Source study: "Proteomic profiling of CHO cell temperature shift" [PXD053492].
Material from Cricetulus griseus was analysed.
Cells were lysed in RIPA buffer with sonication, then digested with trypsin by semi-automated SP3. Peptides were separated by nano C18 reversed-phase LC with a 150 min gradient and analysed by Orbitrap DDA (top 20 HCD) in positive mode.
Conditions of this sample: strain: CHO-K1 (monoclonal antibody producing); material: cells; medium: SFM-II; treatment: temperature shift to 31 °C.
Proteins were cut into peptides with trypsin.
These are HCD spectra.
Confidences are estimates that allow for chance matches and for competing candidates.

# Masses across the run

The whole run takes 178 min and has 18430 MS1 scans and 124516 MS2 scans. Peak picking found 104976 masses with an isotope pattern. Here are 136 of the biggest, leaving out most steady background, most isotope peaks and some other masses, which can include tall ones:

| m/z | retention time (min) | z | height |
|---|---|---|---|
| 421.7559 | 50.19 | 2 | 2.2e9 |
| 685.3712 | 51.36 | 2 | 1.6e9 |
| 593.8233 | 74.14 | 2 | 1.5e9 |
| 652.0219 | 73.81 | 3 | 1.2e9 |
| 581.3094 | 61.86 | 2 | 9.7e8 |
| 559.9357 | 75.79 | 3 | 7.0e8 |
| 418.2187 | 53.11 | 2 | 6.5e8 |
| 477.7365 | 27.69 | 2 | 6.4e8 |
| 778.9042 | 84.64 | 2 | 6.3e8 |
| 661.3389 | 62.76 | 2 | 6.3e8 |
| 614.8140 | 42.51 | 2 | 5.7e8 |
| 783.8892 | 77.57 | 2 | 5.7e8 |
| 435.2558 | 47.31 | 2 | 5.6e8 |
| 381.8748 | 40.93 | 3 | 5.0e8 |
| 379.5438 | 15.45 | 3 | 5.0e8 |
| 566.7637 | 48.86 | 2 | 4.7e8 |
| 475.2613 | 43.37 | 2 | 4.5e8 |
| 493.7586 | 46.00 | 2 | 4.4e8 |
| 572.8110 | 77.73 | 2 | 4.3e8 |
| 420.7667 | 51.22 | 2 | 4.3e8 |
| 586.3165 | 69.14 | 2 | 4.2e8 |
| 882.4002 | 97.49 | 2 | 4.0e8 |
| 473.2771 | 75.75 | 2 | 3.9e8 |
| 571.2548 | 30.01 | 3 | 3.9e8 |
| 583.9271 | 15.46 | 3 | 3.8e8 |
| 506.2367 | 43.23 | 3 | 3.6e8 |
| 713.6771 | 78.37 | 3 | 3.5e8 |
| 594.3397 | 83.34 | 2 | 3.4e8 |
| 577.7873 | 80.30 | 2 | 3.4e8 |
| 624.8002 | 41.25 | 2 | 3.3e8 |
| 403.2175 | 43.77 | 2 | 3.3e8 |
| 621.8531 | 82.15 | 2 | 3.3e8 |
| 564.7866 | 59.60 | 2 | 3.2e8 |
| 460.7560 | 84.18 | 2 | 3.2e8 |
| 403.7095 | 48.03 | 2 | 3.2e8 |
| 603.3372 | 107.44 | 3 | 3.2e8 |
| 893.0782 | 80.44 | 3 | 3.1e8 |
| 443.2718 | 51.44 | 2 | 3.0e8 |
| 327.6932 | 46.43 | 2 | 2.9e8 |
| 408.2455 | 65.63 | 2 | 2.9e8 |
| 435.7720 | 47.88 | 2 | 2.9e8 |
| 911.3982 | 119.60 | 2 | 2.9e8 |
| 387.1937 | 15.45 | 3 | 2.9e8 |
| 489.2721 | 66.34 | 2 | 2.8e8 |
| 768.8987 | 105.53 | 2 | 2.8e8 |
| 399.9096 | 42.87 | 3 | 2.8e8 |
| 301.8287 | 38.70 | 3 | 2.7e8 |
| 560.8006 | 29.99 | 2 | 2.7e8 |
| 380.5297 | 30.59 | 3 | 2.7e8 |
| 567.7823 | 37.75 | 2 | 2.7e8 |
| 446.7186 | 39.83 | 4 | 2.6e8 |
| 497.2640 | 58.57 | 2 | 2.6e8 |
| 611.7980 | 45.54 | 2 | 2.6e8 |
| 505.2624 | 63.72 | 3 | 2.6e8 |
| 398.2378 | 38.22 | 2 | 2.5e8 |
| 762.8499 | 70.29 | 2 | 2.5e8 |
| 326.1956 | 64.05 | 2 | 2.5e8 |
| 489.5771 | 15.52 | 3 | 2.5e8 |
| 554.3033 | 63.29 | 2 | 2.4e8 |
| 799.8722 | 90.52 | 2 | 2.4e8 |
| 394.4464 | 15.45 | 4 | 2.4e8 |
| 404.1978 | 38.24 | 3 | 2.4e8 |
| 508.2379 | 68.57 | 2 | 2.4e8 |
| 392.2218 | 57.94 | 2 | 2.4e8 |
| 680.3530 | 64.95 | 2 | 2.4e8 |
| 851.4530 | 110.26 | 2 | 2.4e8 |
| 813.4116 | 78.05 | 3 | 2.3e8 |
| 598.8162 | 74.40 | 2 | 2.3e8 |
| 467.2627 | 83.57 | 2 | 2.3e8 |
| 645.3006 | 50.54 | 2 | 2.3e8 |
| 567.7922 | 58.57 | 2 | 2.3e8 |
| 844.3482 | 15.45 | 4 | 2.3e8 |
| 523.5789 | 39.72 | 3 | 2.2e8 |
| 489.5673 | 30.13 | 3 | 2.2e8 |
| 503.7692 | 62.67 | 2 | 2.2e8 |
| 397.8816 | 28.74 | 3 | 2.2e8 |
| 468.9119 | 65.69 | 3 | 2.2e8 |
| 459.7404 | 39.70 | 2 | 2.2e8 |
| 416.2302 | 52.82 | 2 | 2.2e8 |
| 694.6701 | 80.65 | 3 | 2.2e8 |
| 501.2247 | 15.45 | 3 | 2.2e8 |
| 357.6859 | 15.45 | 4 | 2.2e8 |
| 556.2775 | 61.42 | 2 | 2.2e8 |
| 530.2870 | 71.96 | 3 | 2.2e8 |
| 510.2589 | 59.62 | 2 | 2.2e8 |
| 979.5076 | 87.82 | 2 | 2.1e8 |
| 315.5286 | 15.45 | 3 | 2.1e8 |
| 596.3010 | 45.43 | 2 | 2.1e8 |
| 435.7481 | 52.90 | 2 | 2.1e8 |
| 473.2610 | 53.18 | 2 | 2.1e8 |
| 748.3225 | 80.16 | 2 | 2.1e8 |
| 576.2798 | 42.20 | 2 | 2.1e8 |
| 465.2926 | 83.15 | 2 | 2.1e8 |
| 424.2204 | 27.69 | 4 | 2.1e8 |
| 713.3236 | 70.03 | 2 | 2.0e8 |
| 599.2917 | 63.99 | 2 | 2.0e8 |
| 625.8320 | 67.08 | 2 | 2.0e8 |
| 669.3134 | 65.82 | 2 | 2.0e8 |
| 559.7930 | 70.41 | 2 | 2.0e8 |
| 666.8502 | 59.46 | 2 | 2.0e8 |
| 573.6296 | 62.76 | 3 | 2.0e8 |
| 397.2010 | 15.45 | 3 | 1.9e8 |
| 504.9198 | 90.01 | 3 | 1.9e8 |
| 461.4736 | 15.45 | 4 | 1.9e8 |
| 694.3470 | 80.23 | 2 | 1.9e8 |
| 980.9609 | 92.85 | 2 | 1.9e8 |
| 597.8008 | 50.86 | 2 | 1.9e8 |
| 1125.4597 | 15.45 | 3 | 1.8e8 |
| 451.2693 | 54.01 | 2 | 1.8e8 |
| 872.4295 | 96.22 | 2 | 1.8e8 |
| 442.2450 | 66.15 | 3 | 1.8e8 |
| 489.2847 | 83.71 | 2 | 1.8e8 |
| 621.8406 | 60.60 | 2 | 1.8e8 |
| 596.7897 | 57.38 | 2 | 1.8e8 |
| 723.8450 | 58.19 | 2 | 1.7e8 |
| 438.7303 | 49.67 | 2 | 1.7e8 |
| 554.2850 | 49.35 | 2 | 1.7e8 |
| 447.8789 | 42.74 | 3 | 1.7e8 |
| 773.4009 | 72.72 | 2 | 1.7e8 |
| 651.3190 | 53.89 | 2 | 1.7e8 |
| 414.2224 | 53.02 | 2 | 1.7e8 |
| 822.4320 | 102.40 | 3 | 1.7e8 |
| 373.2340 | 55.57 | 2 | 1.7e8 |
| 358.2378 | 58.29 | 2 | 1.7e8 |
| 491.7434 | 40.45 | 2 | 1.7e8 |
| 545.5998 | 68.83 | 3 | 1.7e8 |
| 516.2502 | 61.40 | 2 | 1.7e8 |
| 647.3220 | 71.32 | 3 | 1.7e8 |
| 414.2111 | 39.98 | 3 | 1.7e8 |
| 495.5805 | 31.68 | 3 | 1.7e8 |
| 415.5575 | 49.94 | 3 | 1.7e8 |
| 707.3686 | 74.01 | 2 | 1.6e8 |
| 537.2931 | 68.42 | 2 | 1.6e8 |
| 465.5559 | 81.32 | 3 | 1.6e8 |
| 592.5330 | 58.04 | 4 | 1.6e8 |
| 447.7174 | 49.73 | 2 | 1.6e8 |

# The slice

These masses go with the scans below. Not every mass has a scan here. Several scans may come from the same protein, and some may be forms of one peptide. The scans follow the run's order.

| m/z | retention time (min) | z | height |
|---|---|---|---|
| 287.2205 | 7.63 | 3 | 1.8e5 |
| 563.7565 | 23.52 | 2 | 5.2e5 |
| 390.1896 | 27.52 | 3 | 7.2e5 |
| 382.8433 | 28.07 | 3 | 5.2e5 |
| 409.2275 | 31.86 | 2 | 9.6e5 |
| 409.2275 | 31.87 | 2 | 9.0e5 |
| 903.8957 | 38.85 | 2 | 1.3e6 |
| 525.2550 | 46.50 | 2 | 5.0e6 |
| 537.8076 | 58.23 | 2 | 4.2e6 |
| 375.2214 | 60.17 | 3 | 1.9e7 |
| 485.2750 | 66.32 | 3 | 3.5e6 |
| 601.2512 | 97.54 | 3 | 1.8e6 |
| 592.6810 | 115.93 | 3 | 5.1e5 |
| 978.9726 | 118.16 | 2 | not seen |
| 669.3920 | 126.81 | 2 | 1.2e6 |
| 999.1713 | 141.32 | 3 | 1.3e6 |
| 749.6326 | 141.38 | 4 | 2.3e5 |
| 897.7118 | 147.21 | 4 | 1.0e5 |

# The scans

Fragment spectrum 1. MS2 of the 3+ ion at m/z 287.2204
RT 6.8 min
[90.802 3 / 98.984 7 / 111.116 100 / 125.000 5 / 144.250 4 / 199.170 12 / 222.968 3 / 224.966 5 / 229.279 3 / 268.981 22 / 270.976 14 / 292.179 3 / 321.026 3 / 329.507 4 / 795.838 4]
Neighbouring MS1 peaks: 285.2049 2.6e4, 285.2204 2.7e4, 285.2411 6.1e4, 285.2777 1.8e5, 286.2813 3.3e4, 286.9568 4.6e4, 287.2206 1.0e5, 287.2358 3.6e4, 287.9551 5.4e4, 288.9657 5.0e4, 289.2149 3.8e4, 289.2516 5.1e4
Peak annotations: none
Peptide candidates: not identified

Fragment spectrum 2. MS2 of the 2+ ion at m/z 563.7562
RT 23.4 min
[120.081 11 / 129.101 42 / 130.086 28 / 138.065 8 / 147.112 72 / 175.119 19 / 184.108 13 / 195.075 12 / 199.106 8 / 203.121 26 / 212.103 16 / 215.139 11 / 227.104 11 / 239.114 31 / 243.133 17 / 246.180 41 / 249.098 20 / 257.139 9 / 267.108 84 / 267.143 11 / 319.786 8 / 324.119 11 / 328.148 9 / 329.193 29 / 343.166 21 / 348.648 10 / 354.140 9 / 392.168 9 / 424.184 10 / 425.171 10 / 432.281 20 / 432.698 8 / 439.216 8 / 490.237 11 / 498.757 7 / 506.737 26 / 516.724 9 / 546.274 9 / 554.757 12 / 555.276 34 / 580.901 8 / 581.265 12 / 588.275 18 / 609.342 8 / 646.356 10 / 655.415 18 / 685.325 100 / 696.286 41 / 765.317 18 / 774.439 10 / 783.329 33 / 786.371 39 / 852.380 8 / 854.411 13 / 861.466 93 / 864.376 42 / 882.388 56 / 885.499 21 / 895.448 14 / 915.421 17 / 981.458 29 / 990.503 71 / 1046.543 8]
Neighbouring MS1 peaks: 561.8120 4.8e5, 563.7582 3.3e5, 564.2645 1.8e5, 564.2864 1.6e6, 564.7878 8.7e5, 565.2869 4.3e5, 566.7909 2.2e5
Peak annotations: y_1 (175.119), a_2 (184.108), b_2-NH3 (195.075), b_2 (212.103), b_3-NH3 (324.119), internal PET (328.148), y_3 (329.193), y_7^2+ (343.166), b_4-H2O (424.184), b_4-NH3 (425.171), y_10^2+ (506.737), precursor-H2O^2+ (554.757), y_6 (588.275), y_7 (685.325), y_8 (786.371), y_9 (915.421)
Peptide candidates:
1) NPETPSGDGPR	firm
Apparently also in the isolation window: HESQVDSVVK (2+, m/z 564.28): y_1 (147.112), y_2 (246.180), b_2 (267.108), b_3 (354.140), y_4 (432.281), b_5 (581.265), y_7 (774.439), b_7 (783.329), y_8 (861.466), b_8 (882.388), b_9 (981.458), y_9 (990.503)

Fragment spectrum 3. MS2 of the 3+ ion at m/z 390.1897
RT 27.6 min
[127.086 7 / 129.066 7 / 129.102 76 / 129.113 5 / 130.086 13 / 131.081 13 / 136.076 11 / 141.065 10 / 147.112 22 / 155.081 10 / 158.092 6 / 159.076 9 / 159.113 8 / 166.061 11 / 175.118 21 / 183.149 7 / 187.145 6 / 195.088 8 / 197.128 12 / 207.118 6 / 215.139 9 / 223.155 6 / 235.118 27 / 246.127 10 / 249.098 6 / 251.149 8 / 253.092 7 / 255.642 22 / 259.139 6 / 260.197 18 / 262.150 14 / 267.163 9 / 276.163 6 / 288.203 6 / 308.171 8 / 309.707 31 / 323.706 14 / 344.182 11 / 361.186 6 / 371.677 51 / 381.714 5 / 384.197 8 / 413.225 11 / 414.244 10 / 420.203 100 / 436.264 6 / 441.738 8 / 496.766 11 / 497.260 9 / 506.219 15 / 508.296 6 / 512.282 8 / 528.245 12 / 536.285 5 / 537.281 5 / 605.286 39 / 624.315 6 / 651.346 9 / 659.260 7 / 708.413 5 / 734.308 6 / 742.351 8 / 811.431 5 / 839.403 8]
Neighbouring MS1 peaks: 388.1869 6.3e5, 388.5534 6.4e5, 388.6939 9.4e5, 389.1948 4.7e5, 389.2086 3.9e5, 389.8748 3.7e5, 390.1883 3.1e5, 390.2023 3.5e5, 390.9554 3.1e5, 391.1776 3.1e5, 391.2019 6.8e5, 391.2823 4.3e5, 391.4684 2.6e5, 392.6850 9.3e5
Peak annotations: imm R (129.113), y_1-NH3 (158.092), y_1 (175.118), a_2 (187.145), b_2-H2O (197.128), b_2 (215.139), y_2 (262.150), y_6^2+ (371.677), y_7^2+ (420.203), y_4 (506.219), y_9^2+ (528.245), y_5 (605.286), y_6 (742.351), y_7 (839.403)
Peptide candidates:
1) LTDPHVDESR	firm

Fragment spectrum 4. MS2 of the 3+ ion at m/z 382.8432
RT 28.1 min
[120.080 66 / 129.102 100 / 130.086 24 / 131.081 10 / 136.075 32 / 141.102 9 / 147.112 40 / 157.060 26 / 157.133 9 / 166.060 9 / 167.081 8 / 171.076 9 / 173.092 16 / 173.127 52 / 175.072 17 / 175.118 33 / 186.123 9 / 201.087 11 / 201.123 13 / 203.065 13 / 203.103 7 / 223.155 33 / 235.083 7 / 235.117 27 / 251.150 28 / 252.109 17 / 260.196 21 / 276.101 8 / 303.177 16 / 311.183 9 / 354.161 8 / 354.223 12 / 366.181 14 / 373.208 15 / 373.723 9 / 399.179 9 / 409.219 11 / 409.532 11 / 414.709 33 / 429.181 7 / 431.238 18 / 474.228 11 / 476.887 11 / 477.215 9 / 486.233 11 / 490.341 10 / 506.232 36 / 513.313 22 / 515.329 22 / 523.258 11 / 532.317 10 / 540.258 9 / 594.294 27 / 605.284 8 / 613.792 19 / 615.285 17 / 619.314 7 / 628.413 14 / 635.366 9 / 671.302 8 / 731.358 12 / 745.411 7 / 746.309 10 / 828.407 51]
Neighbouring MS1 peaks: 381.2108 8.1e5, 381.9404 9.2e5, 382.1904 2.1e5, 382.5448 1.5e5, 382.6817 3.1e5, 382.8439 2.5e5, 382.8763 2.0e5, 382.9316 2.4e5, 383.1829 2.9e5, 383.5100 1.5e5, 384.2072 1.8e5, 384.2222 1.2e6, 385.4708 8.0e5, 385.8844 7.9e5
Peak annotations: a_2 (173.127), y_1 (175.118), b_2 (201.123), y_7-H2O^2+ (429.181), y_4 (486.233), y_5 (615.285)
Peptide candidates:
1) SLAEMESSHR	good

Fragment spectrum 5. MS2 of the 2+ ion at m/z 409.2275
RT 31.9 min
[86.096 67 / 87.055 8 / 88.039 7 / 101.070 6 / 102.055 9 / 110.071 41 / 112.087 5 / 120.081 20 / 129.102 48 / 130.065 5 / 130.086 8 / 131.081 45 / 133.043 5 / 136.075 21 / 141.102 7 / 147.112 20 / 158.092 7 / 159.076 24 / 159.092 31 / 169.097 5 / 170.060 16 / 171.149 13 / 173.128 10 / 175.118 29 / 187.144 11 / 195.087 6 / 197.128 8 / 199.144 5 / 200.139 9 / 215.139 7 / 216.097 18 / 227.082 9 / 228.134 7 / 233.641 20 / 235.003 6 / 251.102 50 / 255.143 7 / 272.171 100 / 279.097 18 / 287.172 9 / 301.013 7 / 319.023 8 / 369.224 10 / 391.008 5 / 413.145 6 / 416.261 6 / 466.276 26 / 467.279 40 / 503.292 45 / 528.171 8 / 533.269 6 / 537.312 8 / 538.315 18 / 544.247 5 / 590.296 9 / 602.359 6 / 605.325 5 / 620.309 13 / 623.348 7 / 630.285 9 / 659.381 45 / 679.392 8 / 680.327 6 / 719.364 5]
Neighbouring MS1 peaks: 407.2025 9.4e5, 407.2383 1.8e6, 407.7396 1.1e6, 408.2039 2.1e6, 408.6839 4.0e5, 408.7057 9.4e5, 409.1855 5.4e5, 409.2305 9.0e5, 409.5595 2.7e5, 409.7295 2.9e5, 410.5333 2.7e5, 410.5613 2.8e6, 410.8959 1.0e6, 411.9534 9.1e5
Peak annotations: imm L/I (86.096), imm R-NH3 (112.087), a_2 (131.081), y_1-NH3 (158.092), b_2 (159.076), y_1 (175.118), b_3 (216.097), internal AGV (228.134), y_4 (416.261), y_5 (503.292), y_6 (602.359), y_7 (659.381)
Peptide candidates:
1) SAGVSGLAR	firm

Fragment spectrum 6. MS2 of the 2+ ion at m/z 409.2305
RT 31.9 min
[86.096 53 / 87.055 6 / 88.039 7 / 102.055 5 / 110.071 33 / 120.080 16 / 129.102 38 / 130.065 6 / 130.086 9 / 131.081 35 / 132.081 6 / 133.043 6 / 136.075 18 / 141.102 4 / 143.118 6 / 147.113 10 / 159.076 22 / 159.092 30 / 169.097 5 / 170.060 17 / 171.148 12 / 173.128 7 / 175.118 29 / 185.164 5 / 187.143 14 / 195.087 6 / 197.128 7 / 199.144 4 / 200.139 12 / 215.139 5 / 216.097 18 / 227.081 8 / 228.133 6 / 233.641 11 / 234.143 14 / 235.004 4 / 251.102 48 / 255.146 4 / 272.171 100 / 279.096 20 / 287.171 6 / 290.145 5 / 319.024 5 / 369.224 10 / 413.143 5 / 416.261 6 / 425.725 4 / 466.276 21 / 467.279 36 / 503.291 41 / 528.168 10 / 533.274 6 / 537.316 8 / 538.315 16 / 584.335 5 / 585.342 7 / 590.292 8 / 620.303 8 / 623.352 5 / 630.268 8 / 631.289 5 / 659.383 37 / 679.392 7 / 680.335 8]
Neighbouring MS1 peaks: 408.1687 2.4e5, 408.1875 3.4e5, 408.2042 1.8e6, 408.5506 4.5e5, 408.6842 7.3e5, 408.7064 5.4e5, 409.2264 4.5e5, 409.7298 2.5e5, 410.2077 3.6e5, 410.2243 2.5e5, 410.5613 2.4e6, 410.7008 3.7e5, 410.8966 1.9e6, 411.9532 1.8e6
The same precursor as scan 5 and at about the same time. Recurring here: that scan's b_2, b_3, y_1, y_4, y_5 and y_7.
Peak annotations: imm L/I (86.096), a_2 (131.081), b_2 (159.076), y_1 (175.118), b_3 (216.097), internal AGV (228.133), y_4 (416.261), y_5 (503.291), y_7 (659.383)
Peptide candidates:
1) SAGVSGLAR	firm

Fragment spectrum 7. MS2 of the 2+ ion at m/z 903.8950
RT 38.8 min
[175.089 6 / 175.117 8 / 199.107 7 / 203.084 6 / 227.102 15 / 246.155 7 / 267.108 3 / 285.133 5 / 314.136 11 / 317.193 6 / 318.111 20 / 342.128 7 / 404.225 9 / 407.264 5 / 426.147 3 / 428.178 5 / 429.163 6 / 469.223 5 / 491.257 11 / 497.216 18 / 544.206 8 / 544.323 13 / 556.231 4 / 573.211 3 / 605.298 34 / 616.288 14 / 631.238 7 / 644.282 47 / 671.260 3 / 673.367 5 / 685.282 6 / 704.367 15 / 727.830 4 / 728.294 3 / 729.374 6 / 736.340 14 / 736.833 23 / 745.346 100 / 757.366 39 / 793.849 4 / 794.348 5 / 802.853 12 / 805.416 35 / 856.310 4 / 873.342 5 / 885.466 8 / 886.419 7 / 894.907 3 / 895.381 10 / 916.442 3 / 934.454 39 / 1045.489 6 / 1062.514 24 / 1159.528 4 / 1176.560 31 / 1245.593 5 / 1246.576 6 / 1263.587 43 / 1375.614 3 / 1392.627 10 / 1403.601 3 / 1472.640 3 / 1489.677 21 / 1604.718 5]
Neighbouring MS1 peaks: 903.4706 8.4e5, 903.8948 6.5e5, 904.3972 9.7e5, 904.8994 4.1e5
Peak annotations: a_2 (175.089), y_1 (175.117), internal PE-CO (199.107), b_2 (203.084), internal PE (227.102), y_2 (246.155), internal PES (314.136), y_3 (317.193), b_3 (318.111), internal DPE (342.128), y_4 (404.225), internal PESN (428.178), internal DPES (429.163), y_5 (491.257), b_5 (544.206), internal PESNQ (556.231), y_6 (605.298), b_6 (631.238), internal PESNQE (685.282), y_7 (704.367), y_14-H2O^2+ (736.340), y_14-NH3^2+ (736.833), y_14^2+ (745.346), y_15-H2O^2+ (793.849), y_15-NH3^2+ (794.348), y_15^2+ (802.853), y_8 (805.416), b_8-NH3 (856.310), b_8 (873.342), precursor-NH3^2+ (895.381), y_9-H2O (916.442), y_9 (934.454), y_10-NH3 (1045.489), y_10 (1062.514), y_11-NH3 (1159.528), y_11 (1176.560), y_12-NH3 (1246.576), y_12 (1263.587), y_13-NH3 (1375.614), y_13 (1392.627), y_14 (1489.677), y_15 (1604.718)
Peptide candidates:
1) MADPESNQETVNSSAAR	firm

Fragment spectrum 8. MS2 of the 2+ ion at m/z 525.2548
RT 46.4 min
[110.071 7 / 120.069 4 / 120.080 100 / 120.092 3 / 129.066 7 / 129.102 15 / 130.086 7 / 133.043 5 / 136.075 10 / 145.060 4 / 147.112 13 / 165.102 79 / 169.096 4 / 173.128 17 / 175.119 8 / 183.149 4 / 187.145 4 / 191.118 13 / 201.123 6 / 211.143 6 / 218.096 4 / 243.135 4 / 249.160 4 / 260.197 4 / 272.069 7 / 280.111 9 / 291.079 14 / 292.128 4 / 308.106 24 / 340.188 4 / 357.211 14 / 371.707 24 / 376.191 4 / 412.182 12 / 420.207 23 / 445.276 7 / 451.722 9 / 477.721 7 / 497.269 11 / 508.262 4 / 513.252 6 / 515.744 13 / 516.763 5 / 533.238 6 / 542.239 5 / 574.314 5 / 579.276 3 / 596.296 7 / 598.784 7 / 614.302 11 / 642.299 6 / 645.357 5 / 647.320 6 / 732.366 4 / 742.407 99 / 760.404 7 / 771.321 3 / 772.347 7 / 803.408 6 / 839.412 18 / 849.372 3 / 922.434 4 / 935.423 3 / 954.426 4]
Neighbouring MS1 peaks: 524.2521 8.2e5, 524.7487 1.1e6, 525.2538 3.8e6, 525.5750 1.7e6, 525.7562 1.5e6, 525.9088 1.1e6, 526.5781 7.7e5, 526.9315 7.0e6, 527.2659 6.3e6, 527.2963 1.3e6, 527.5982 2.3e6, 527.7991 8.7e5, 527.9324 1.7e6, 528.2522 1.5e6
Peak annotations: imm F (120.080), y_1-H2O (129.102), y_1-NH3 (130.086), imm C(cam) (133.043), y_1 (147.112), internal PA (169.096), y_2-NH3 (201.123), a_2 (280.111), b_2 (308.106), y_7^2+ (371.707), internal PAEN (412.182), y_4 (445.276), y_8^2+ (451.722), y_5 (574.314), y_6 (645.357), y_7 (742.407)
Peptide candidates:
1) FC[+57.0215]PAENIAK	firm

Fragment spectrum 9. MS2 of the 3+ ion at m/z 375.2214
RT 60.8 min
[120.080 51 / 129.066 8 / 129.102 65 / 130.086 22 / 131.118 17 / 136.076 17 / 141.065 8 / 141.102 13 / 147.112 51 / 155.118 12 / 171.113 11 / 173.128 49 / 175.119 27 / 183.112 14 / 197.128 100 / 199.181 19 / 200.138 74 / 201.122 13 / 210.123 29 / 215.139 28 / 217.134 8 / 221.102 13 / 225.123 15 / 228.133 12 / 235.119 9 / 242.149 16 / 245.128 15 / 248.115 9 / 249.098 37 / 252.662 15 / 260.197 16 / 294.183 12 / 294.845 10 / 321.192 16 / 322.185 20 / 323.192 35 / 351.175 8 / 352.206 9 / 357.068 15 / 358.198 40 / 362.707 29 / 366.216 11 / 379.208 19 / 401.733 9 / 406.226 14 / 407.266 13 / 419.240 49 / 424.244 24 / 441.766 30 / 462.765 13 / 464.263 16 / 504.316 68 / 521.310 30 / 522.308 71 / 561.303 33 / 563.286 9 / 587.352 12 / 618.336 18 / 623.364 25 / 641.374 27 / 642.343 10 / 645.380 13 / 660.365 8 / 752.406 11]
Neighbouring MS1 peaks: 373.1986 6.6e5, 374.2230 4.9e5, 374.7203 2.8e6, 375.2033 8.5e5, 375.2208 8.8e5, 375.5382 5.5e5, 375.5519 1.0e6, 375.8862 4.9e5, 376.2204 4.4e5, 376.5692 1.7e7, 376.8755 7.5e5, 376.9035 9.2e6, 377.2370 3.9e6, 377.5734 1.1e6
Peak annotations: imm F (120.080), y_1-H2O (129.102), y_1-NH3 (130.086), y_1 (147.112), b_2-NH3 (225.123), b_2 (242.149), y_4^2+ (252.662), y_2 (260.197), y_7^3+ (294.845), y_5^2+ (321.192), internal LQH (379.208), y_3 (407.266), y_7^2+ (441.766), y_4 (504.316), y_5 (641.374), y_6-NH3 (752.406)
Peptide candidates:
1) QLLQHPFIK	firm

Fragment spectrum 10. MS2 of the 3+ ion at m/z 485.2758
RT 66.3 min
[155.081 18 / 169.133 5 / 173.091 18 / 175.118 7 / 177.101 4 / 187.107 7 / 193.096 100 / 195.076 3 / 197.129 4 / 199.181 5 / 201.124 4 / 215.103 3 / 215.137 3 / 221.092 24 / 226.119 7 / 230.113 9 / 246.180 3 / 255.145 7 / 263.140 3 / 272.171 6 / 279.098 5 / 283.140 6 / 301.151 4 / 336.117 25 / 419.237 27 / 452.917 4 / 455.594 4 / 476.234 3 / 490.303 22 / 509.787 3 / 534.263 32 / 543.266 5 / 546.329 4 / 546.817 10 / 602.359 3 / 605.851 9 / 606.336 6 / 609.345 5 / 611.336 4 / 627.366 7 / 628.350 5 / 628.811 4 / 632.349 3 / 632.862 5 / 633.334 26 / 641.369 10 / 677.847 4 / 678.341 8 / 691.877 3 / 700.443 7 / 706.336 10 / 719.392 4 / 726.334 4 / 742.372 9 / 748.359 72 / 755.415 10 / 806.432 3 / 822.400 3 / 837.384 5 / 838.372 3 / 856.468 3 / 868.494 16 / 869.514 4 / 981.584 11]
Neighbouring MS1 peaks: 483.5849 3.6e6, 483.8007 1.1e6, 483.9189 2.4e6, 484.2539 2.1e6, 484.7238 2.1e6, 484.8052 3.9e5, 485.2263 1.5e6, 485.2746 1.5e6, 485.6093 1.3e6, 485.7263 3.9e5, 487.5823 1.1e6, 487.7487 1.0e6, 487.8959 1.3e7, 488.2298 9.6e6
Peak annotations: b_2-H2O (155.081), b_2 (173.091), y_3^2+ (197.129), b_3-H2O (226.119), y_2 (246.180), internal ATQ-H2O (283.140), internal ATQ (301.151), y_4 (490.303), y_9-NH3^2+ (546.817), y_10^2+ (605.851), y_5 (627.366), y_11-NH3^2+ (632.862), y_11^2+ (641.369), y_6 (755.415), y_7 (868.494), y_8 (981.584)
Peptide candidates:
1) ATATQLLQHPFVK	firm
Apparently also in the isolation window: GYDVDFPR (2+, m/z 484.72): y_1 (175.118), b_2 (221.092), y_2 (272.171), b_3 (336.117), y_3 (419.237), y_4 (534.263), y_5 (633.334), y_6 (748.359)

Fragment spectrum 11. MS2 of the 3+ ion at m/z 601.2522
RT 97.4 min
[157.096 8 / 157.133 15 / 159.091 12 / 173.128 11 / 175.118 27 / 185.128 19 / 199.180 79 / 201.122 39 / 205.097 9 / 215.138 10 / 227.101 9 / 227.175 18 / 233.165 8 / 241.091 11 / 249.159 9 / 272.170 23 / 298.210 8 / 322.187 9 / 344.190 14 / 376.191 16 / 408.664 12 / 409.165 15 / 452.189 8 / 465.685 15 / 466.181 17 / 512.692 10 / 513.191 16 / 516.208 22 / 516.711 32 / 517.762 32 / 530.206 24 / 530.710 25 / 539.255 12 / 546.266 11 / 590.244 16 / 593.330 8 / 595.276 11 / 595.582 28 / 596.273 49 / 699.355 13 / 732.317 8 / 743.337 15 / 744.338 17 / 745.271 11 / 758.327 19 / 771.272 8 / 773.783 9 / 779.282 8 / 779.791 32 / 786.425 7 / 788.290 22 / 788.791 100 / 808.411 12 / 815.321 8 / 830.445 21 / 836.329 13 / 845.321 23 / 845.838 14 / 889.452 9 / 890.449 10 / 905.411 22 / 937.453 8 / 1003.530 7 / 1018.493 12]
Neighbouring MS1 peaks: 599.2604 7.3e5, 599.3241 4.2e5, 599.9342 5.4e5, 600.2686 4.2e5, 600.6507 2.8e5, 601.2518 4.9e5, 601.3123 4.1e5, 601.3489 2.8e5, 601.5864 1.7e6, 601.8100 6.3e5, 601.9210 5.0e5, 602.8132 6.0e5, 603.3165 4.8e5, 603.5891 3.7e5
Peak annotations: none
Peptide candidates: no reliable match

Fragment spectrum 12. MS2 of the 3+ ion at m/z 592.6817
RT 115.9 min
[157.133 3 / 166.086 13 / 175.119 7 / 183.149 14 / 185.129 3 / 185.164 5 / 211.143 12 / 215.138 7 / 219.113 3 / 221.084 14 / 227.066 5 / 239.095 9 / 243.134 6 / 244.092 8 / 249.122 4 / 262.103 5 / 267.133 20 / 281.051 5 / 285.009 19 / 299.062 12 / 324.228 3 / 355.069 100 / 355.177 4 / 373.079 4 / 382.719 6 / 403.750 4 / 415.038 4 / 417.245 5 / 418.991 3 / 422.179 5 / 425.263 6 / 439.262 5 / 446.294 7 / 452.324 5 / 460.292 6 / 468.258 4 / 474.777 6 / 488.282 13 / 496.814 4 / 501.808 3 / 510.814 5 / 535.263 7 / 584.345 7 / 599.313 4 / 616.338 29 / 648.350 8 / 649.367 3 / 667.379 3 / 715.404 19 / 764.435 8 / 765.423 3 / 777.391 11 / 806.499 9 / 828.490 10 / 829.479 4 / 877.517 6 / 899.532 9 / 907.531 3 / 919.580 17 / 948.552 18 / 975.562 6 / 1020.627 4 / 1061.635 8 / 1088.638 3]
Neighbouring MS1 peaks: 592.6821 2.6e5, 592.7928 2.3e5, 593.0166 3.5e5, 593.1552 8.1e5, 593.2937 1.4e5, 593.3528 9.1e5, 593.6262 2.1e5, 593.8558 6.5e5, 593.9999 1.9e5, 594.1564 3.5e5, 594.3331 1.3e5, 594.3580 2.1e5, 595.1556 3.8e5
Peak annotations: y_1 (175.119), b_8^2+ (382.719), y_3 (417.245), b_5 (439.262), b_10^2+ (474.777), y_4 (488.282), y_5-NH3 (599.313), y_5 (616.338), b_7-H2O (649.367), b_7 (667.379), y_6 (715.404), b_8 (764.435), y_7 (828.490), b_9 (877.517), y_8 (899.532), b_10 (948.552), b_11 (1061.635)
Peptide candidates:
1) GGPVKIDPLALVQAIER	firm
Apparently also in the isolation window: GLGTDEDSLIEIIC[+57.0215]SR (3+, m/z 593.29): y_3 (422.179), y_4 (535.263), y_5 (648.350), y_6 (777.391)

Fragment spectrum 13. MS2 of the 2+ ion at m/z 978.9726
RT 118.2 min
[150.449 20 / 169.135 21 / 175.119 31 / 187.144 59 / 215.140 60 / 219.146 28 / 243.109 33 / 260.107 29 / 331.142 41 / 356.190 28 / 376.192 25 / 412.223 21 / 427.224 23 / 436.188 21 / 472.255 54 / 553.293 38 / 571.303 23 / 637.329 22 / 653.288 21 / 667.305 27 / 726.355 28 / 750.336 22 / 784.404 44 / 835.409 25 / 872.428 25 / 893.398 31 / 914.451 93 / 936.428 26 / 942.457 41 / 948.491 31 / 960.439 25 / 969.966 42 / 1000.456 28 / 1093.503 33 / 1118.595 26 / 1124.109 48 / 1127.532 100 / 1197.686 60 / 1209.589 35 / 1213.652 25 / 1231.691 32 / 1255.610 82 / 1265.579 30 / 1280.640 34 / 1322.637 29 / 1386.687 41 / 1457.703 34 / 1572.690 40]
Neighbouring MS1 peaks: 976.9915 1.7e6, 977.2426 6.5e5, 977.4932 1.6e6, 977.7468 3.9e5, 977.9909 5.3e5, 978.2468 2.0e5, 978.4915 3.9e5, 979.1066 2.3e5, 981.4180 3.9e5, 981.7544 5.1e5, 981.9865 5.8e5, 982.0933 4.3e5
Peak annotations: y_1 (175.119), a_2 (187.144), b_2 (215.140), internal AMQ (331.142), b_6-H2O (553.293), b_6 (571.303), y_5 (637.329), y_6 (784.404), y_8 (942.457), precursor-H2O^2+ (969.966), y_10 (1127.532), y_11 (1255.610), y_13 (1457.703), y_14 (1572.690)
Peptide candidates:
1) TIVADAMQGQSAFSDLFR	firm

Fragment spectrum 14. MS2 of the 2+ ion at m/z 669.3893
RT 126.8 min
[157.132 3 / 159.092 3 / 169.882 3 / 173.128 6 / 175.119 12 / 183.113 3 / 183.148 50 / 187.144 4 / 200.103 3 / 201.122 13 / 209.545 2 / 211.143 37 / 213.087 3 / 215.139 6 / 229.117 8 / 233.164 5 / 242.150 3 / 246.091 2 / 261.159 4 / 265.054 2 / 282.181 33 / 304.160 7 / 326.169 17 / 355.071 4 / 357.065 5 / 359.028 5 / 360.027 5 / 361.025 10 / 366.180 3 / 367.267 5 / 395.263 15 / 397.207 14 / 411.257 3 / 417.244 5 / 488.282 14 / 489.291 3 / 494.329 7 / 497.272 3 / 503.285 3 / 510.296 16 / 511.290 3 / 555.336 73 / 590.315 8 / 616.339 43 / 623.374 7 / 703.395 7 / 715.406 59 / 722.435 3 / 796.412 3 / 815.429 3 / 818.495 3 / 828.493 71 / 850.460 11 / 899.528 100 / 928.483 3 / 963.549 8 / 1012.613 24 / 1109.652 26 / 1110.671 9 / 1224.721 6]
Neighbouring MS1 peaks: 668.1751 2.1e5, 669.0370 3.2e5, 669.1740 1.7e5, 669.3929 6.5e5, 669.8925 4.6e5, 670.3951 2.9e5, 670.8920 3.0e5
Compared with scan 12, this peptide measures about 438.26 Da lighter. Recurring here: scan 12's y_1, y_3, y_4, y_5, y_6, y_7 and y_8. Shifted by that mass: scan 12's b_7 to 229.117 (b_2 here), b_8 to 326.169 (b_3 here), b_10 to 510.296 (b_5 here), b_11 to 623.374 (b_6 here).
Peak annotations: y_1 (175.119), internal PL-CO (183.148), a_2 (201.122), internal PL (211.143), internal DP (213.087), b_2 (229.117), internal PLA (282.181), y_2 (304.160), b_3 (326.169), internal PLAL (395.263), internal DPLA (397.207), y_3 (417.244), y_4 (488.282), internal PLALV (494.329), b_5 (510.296), y_10^2+ (555.336), y_5 (616.339), b_6 (623.374), y_6 (715.406), b_7 (722.435), y_7 (828.493), y_8 (899.528), y_9 (1012.613)
Peptide candidates:
1) IDPLALVQAIER	firm
Apparently also in the isolation window: QATTIIADNIIFLSDQIK (3+, m/z 668.70): b_2 (200.103), y_4 (503.285), y_5 (590.315), y_6 (703.395), y_7 (850.460), y_8 (963.549)

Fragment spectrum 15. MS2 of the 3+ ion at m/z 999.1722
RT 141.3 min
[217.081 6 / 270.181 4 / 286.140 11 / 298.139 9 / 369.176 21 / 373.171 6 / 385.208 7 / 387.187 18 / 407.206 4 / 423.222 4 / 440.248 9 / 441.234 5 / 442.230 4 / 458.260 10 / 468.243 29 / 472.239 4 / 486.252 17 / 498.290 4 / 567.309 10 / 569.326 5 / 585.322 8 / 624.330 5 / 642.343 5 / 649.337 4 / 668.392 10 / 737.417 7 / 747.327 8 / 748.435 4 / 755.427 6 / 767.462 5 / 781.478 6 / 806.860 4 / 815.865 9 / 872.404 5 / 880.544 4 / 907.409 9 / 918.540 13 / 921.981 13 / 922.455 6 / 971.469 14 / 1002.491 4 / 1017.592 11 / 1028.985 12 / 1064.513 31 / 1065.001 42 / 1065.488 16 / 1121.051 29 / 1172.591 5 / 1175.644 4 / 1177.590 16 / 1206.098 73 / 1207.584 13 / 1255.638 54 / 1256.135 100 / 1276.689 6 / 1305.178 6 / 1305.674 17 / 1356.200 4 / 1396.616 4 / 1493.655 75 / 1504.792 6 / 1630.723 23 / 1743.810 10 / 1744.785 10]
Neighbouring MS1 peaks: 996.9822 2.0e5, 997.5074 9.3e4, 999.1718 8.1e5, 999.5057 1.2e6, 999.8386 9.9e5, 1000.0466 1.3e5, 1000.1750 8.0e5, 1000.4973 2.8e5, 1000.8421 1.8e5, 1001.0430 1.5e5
Peak annotations: internal DT (217.081), internal VGL (270.181), b_3 (286.140), b_4-H2O (369.176), internal ADVV (385.208), b_4 (387.187), y_3 (407.206), a_5 (458.260), b_5-H2O (468.243), b_5 (486.252), b_6-H2O (567.309), b_6 (585.322), b_7-H2O (624.330), b_7 (642.343), y_5 (649.337), b_8-H2O (737.417), y_12^2+ (747.327), b_8 (755.427), y_13-H2O^2+ (806.860), y_13^2+ (815.865), y_14^2+ (872.404), y_7 (907.409), y_16^2+ (971.469), y_17^2+ (1028.985), y_18^2+ (1064.513), y_19^2+ (1121.051), y_20^2+ (1177.590), y_21^2+ (1206.098), y_22^2+ (1255.638), y_22^2+ isotope (1256.135), y_23^2+ (1305.178), y_23^2+ isotope (1305.674), y_11 (1396.616), y_12 (1493.655), y_13 (1630.723), y_14 (1743.810)
Peptide candidates:
1) GLDTVVGLLADVVLHPC[+57.0215]LTDEEIEMTR	firm

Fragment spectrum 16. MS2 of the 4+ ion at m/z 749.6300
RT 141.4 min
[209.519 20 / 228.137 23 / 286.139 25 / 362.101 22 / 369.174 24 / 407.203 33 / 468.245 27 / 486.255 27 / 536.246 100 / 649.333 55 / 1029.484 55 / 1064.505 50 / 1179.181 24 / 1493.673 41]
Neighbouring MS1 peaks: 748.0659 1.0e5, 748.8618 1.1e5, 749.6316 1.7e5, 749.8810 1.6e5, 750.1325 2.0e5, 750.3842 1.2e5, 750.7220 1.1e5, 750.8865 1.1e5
The same neutral mass as scan 15, at another charge and at about the same time. The peaks in common include scan 15's b_3, b_5, y_3, y_5, y_12 and y_18^2+.
Peak annotations: b_3 (286.139), b_4-H2O (369.174), y_3 (407.203), b_5-H2O (468.245), b_5 (486.255), y_4 (536.246), y_5 (649.333), y_18^2+ (1064.505), y_12 (1493.673)
Peptide candidates:
1) GLDTVVGLLADVVLHPC[+57.0215]LTDEEIEMTR	good

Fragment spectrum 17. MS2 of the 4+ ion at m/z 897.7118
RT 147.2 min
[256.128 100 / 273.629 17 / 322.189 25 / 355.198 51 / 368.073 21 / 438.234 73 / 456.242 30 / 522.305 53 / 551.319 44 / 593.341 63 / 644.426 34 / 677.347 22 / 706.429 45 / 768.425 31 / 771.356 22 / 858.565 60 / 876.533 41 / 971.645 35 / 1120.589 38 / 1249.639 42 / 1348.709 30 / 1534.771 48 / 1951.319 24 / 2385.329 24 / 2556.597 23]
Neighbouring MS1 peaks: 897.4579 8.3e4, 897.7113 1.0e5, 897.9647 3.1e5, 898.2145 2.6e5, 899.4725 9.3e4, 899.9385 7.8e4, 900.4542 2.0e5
Peak annotations: b_3 (256.128), y_2 (322.189), b_4 (355.198), b_5-H2O (438.234), b_5 (456.242), y_4 (522.305), b_6-H2O (551.319), y_5 (593.341), y_6 (706.429), b_8 (768.425), y_8 (876.533), y_10 (1120.589), y_11 (1249.639), y_12 (1348.709), y_14 (1534.771)
Peptide candidates:
1) [+42.0106]-AAAVTLQASPTASATATATAAALGEVEDEGLLASLFR	good

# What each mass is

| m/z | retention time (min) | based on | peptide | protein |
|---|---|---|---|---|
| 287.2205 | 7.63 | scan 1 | unlabelled | - |
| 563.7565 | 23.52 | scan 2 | NPETPSGDGPR | Triobp |
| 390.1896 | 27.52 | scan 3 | LTDPHVDESR | Rnf213 |
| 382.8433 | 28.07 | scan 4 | SLAEMESSHR | Triobp |
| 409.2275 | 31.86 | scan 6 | SAGVSGLAR | Trip12 |
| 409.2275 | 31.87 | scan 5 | SAGVSGLAR | Trip12 |
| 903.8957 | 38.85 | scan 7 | MADPESNQETVNSSAAR | Trip12 |
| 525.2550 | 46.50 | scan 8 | FC[+57.0215]PAENIAK | Pmpca |
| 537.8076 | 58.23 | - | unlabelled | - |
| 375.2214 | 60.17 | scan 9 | QLLQHPFIK | a variant or close relative of Stk4 |
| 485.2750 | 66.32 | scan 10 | ATATQLLQHPFVK | Stk4 |
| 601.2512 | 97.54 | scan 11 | unlabelled | - |
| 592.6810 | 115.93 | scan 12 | GGPVKIDPLALVQAIER | Trip12 |
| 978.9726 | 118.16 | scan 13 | TIVADAMQGQSAFSDLFR | Rnf213 |
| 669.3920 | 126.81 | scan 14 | IDPLALVQAIER | Trip12 |
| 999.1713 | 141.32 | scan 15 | GLDTVVGLLADVVLHPC[+57.0215]LTDEEIEMTR | Pmpca |
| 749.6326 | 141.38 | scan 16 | GLDTVVGLLADVVLHPC[+57.0215]LTDEEIEMTR | Pmpca |
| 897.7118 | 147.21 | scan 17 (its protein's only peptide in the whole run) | [+42.0106]-AAAVTLQASPTASATATATAAALGEVEDEGLLASLFR | Conserved oligomeric Golgi complex subunit 8 (G3I010) (rests on one peptide) |

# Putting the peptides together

- Scans 2 and 4: 2 peptides of TRIO and F-actin binding protein (Triobp, A0A3L7I2H0). These scans cover residues 260-270 and 377-386 of its 627 residues.
- Scans 3 and 13: 2 peptides of E3 ubiquitin-protein ligase RNF213 (Rnf213, A0A9J7H2D3). These scans cover residues 2049-2058 and 2805-2822 of its 5214 residues.
- Scans 5, 6, 7, 12 and 14: 4 peptides of E3 ubiquitin-protein ligase (Trip12, A0A9J7F7Q9). These scans cover residues 398-414, 1145-1153 and 1362-1378 of its 2070 residues.
- Scans 8, 15 and 16: 2 peptides of Mitochondrial-processing peptidase subunit alpha (Pmpca, A0A8C2QE55). These scans cover residues 158-184 and 223-231 of its 524 residues.
- Scans 9 and 10: 2 peptides of Serine/threonine-protein kinase 4 (Stk4, G3HLS6) or of its close relatives.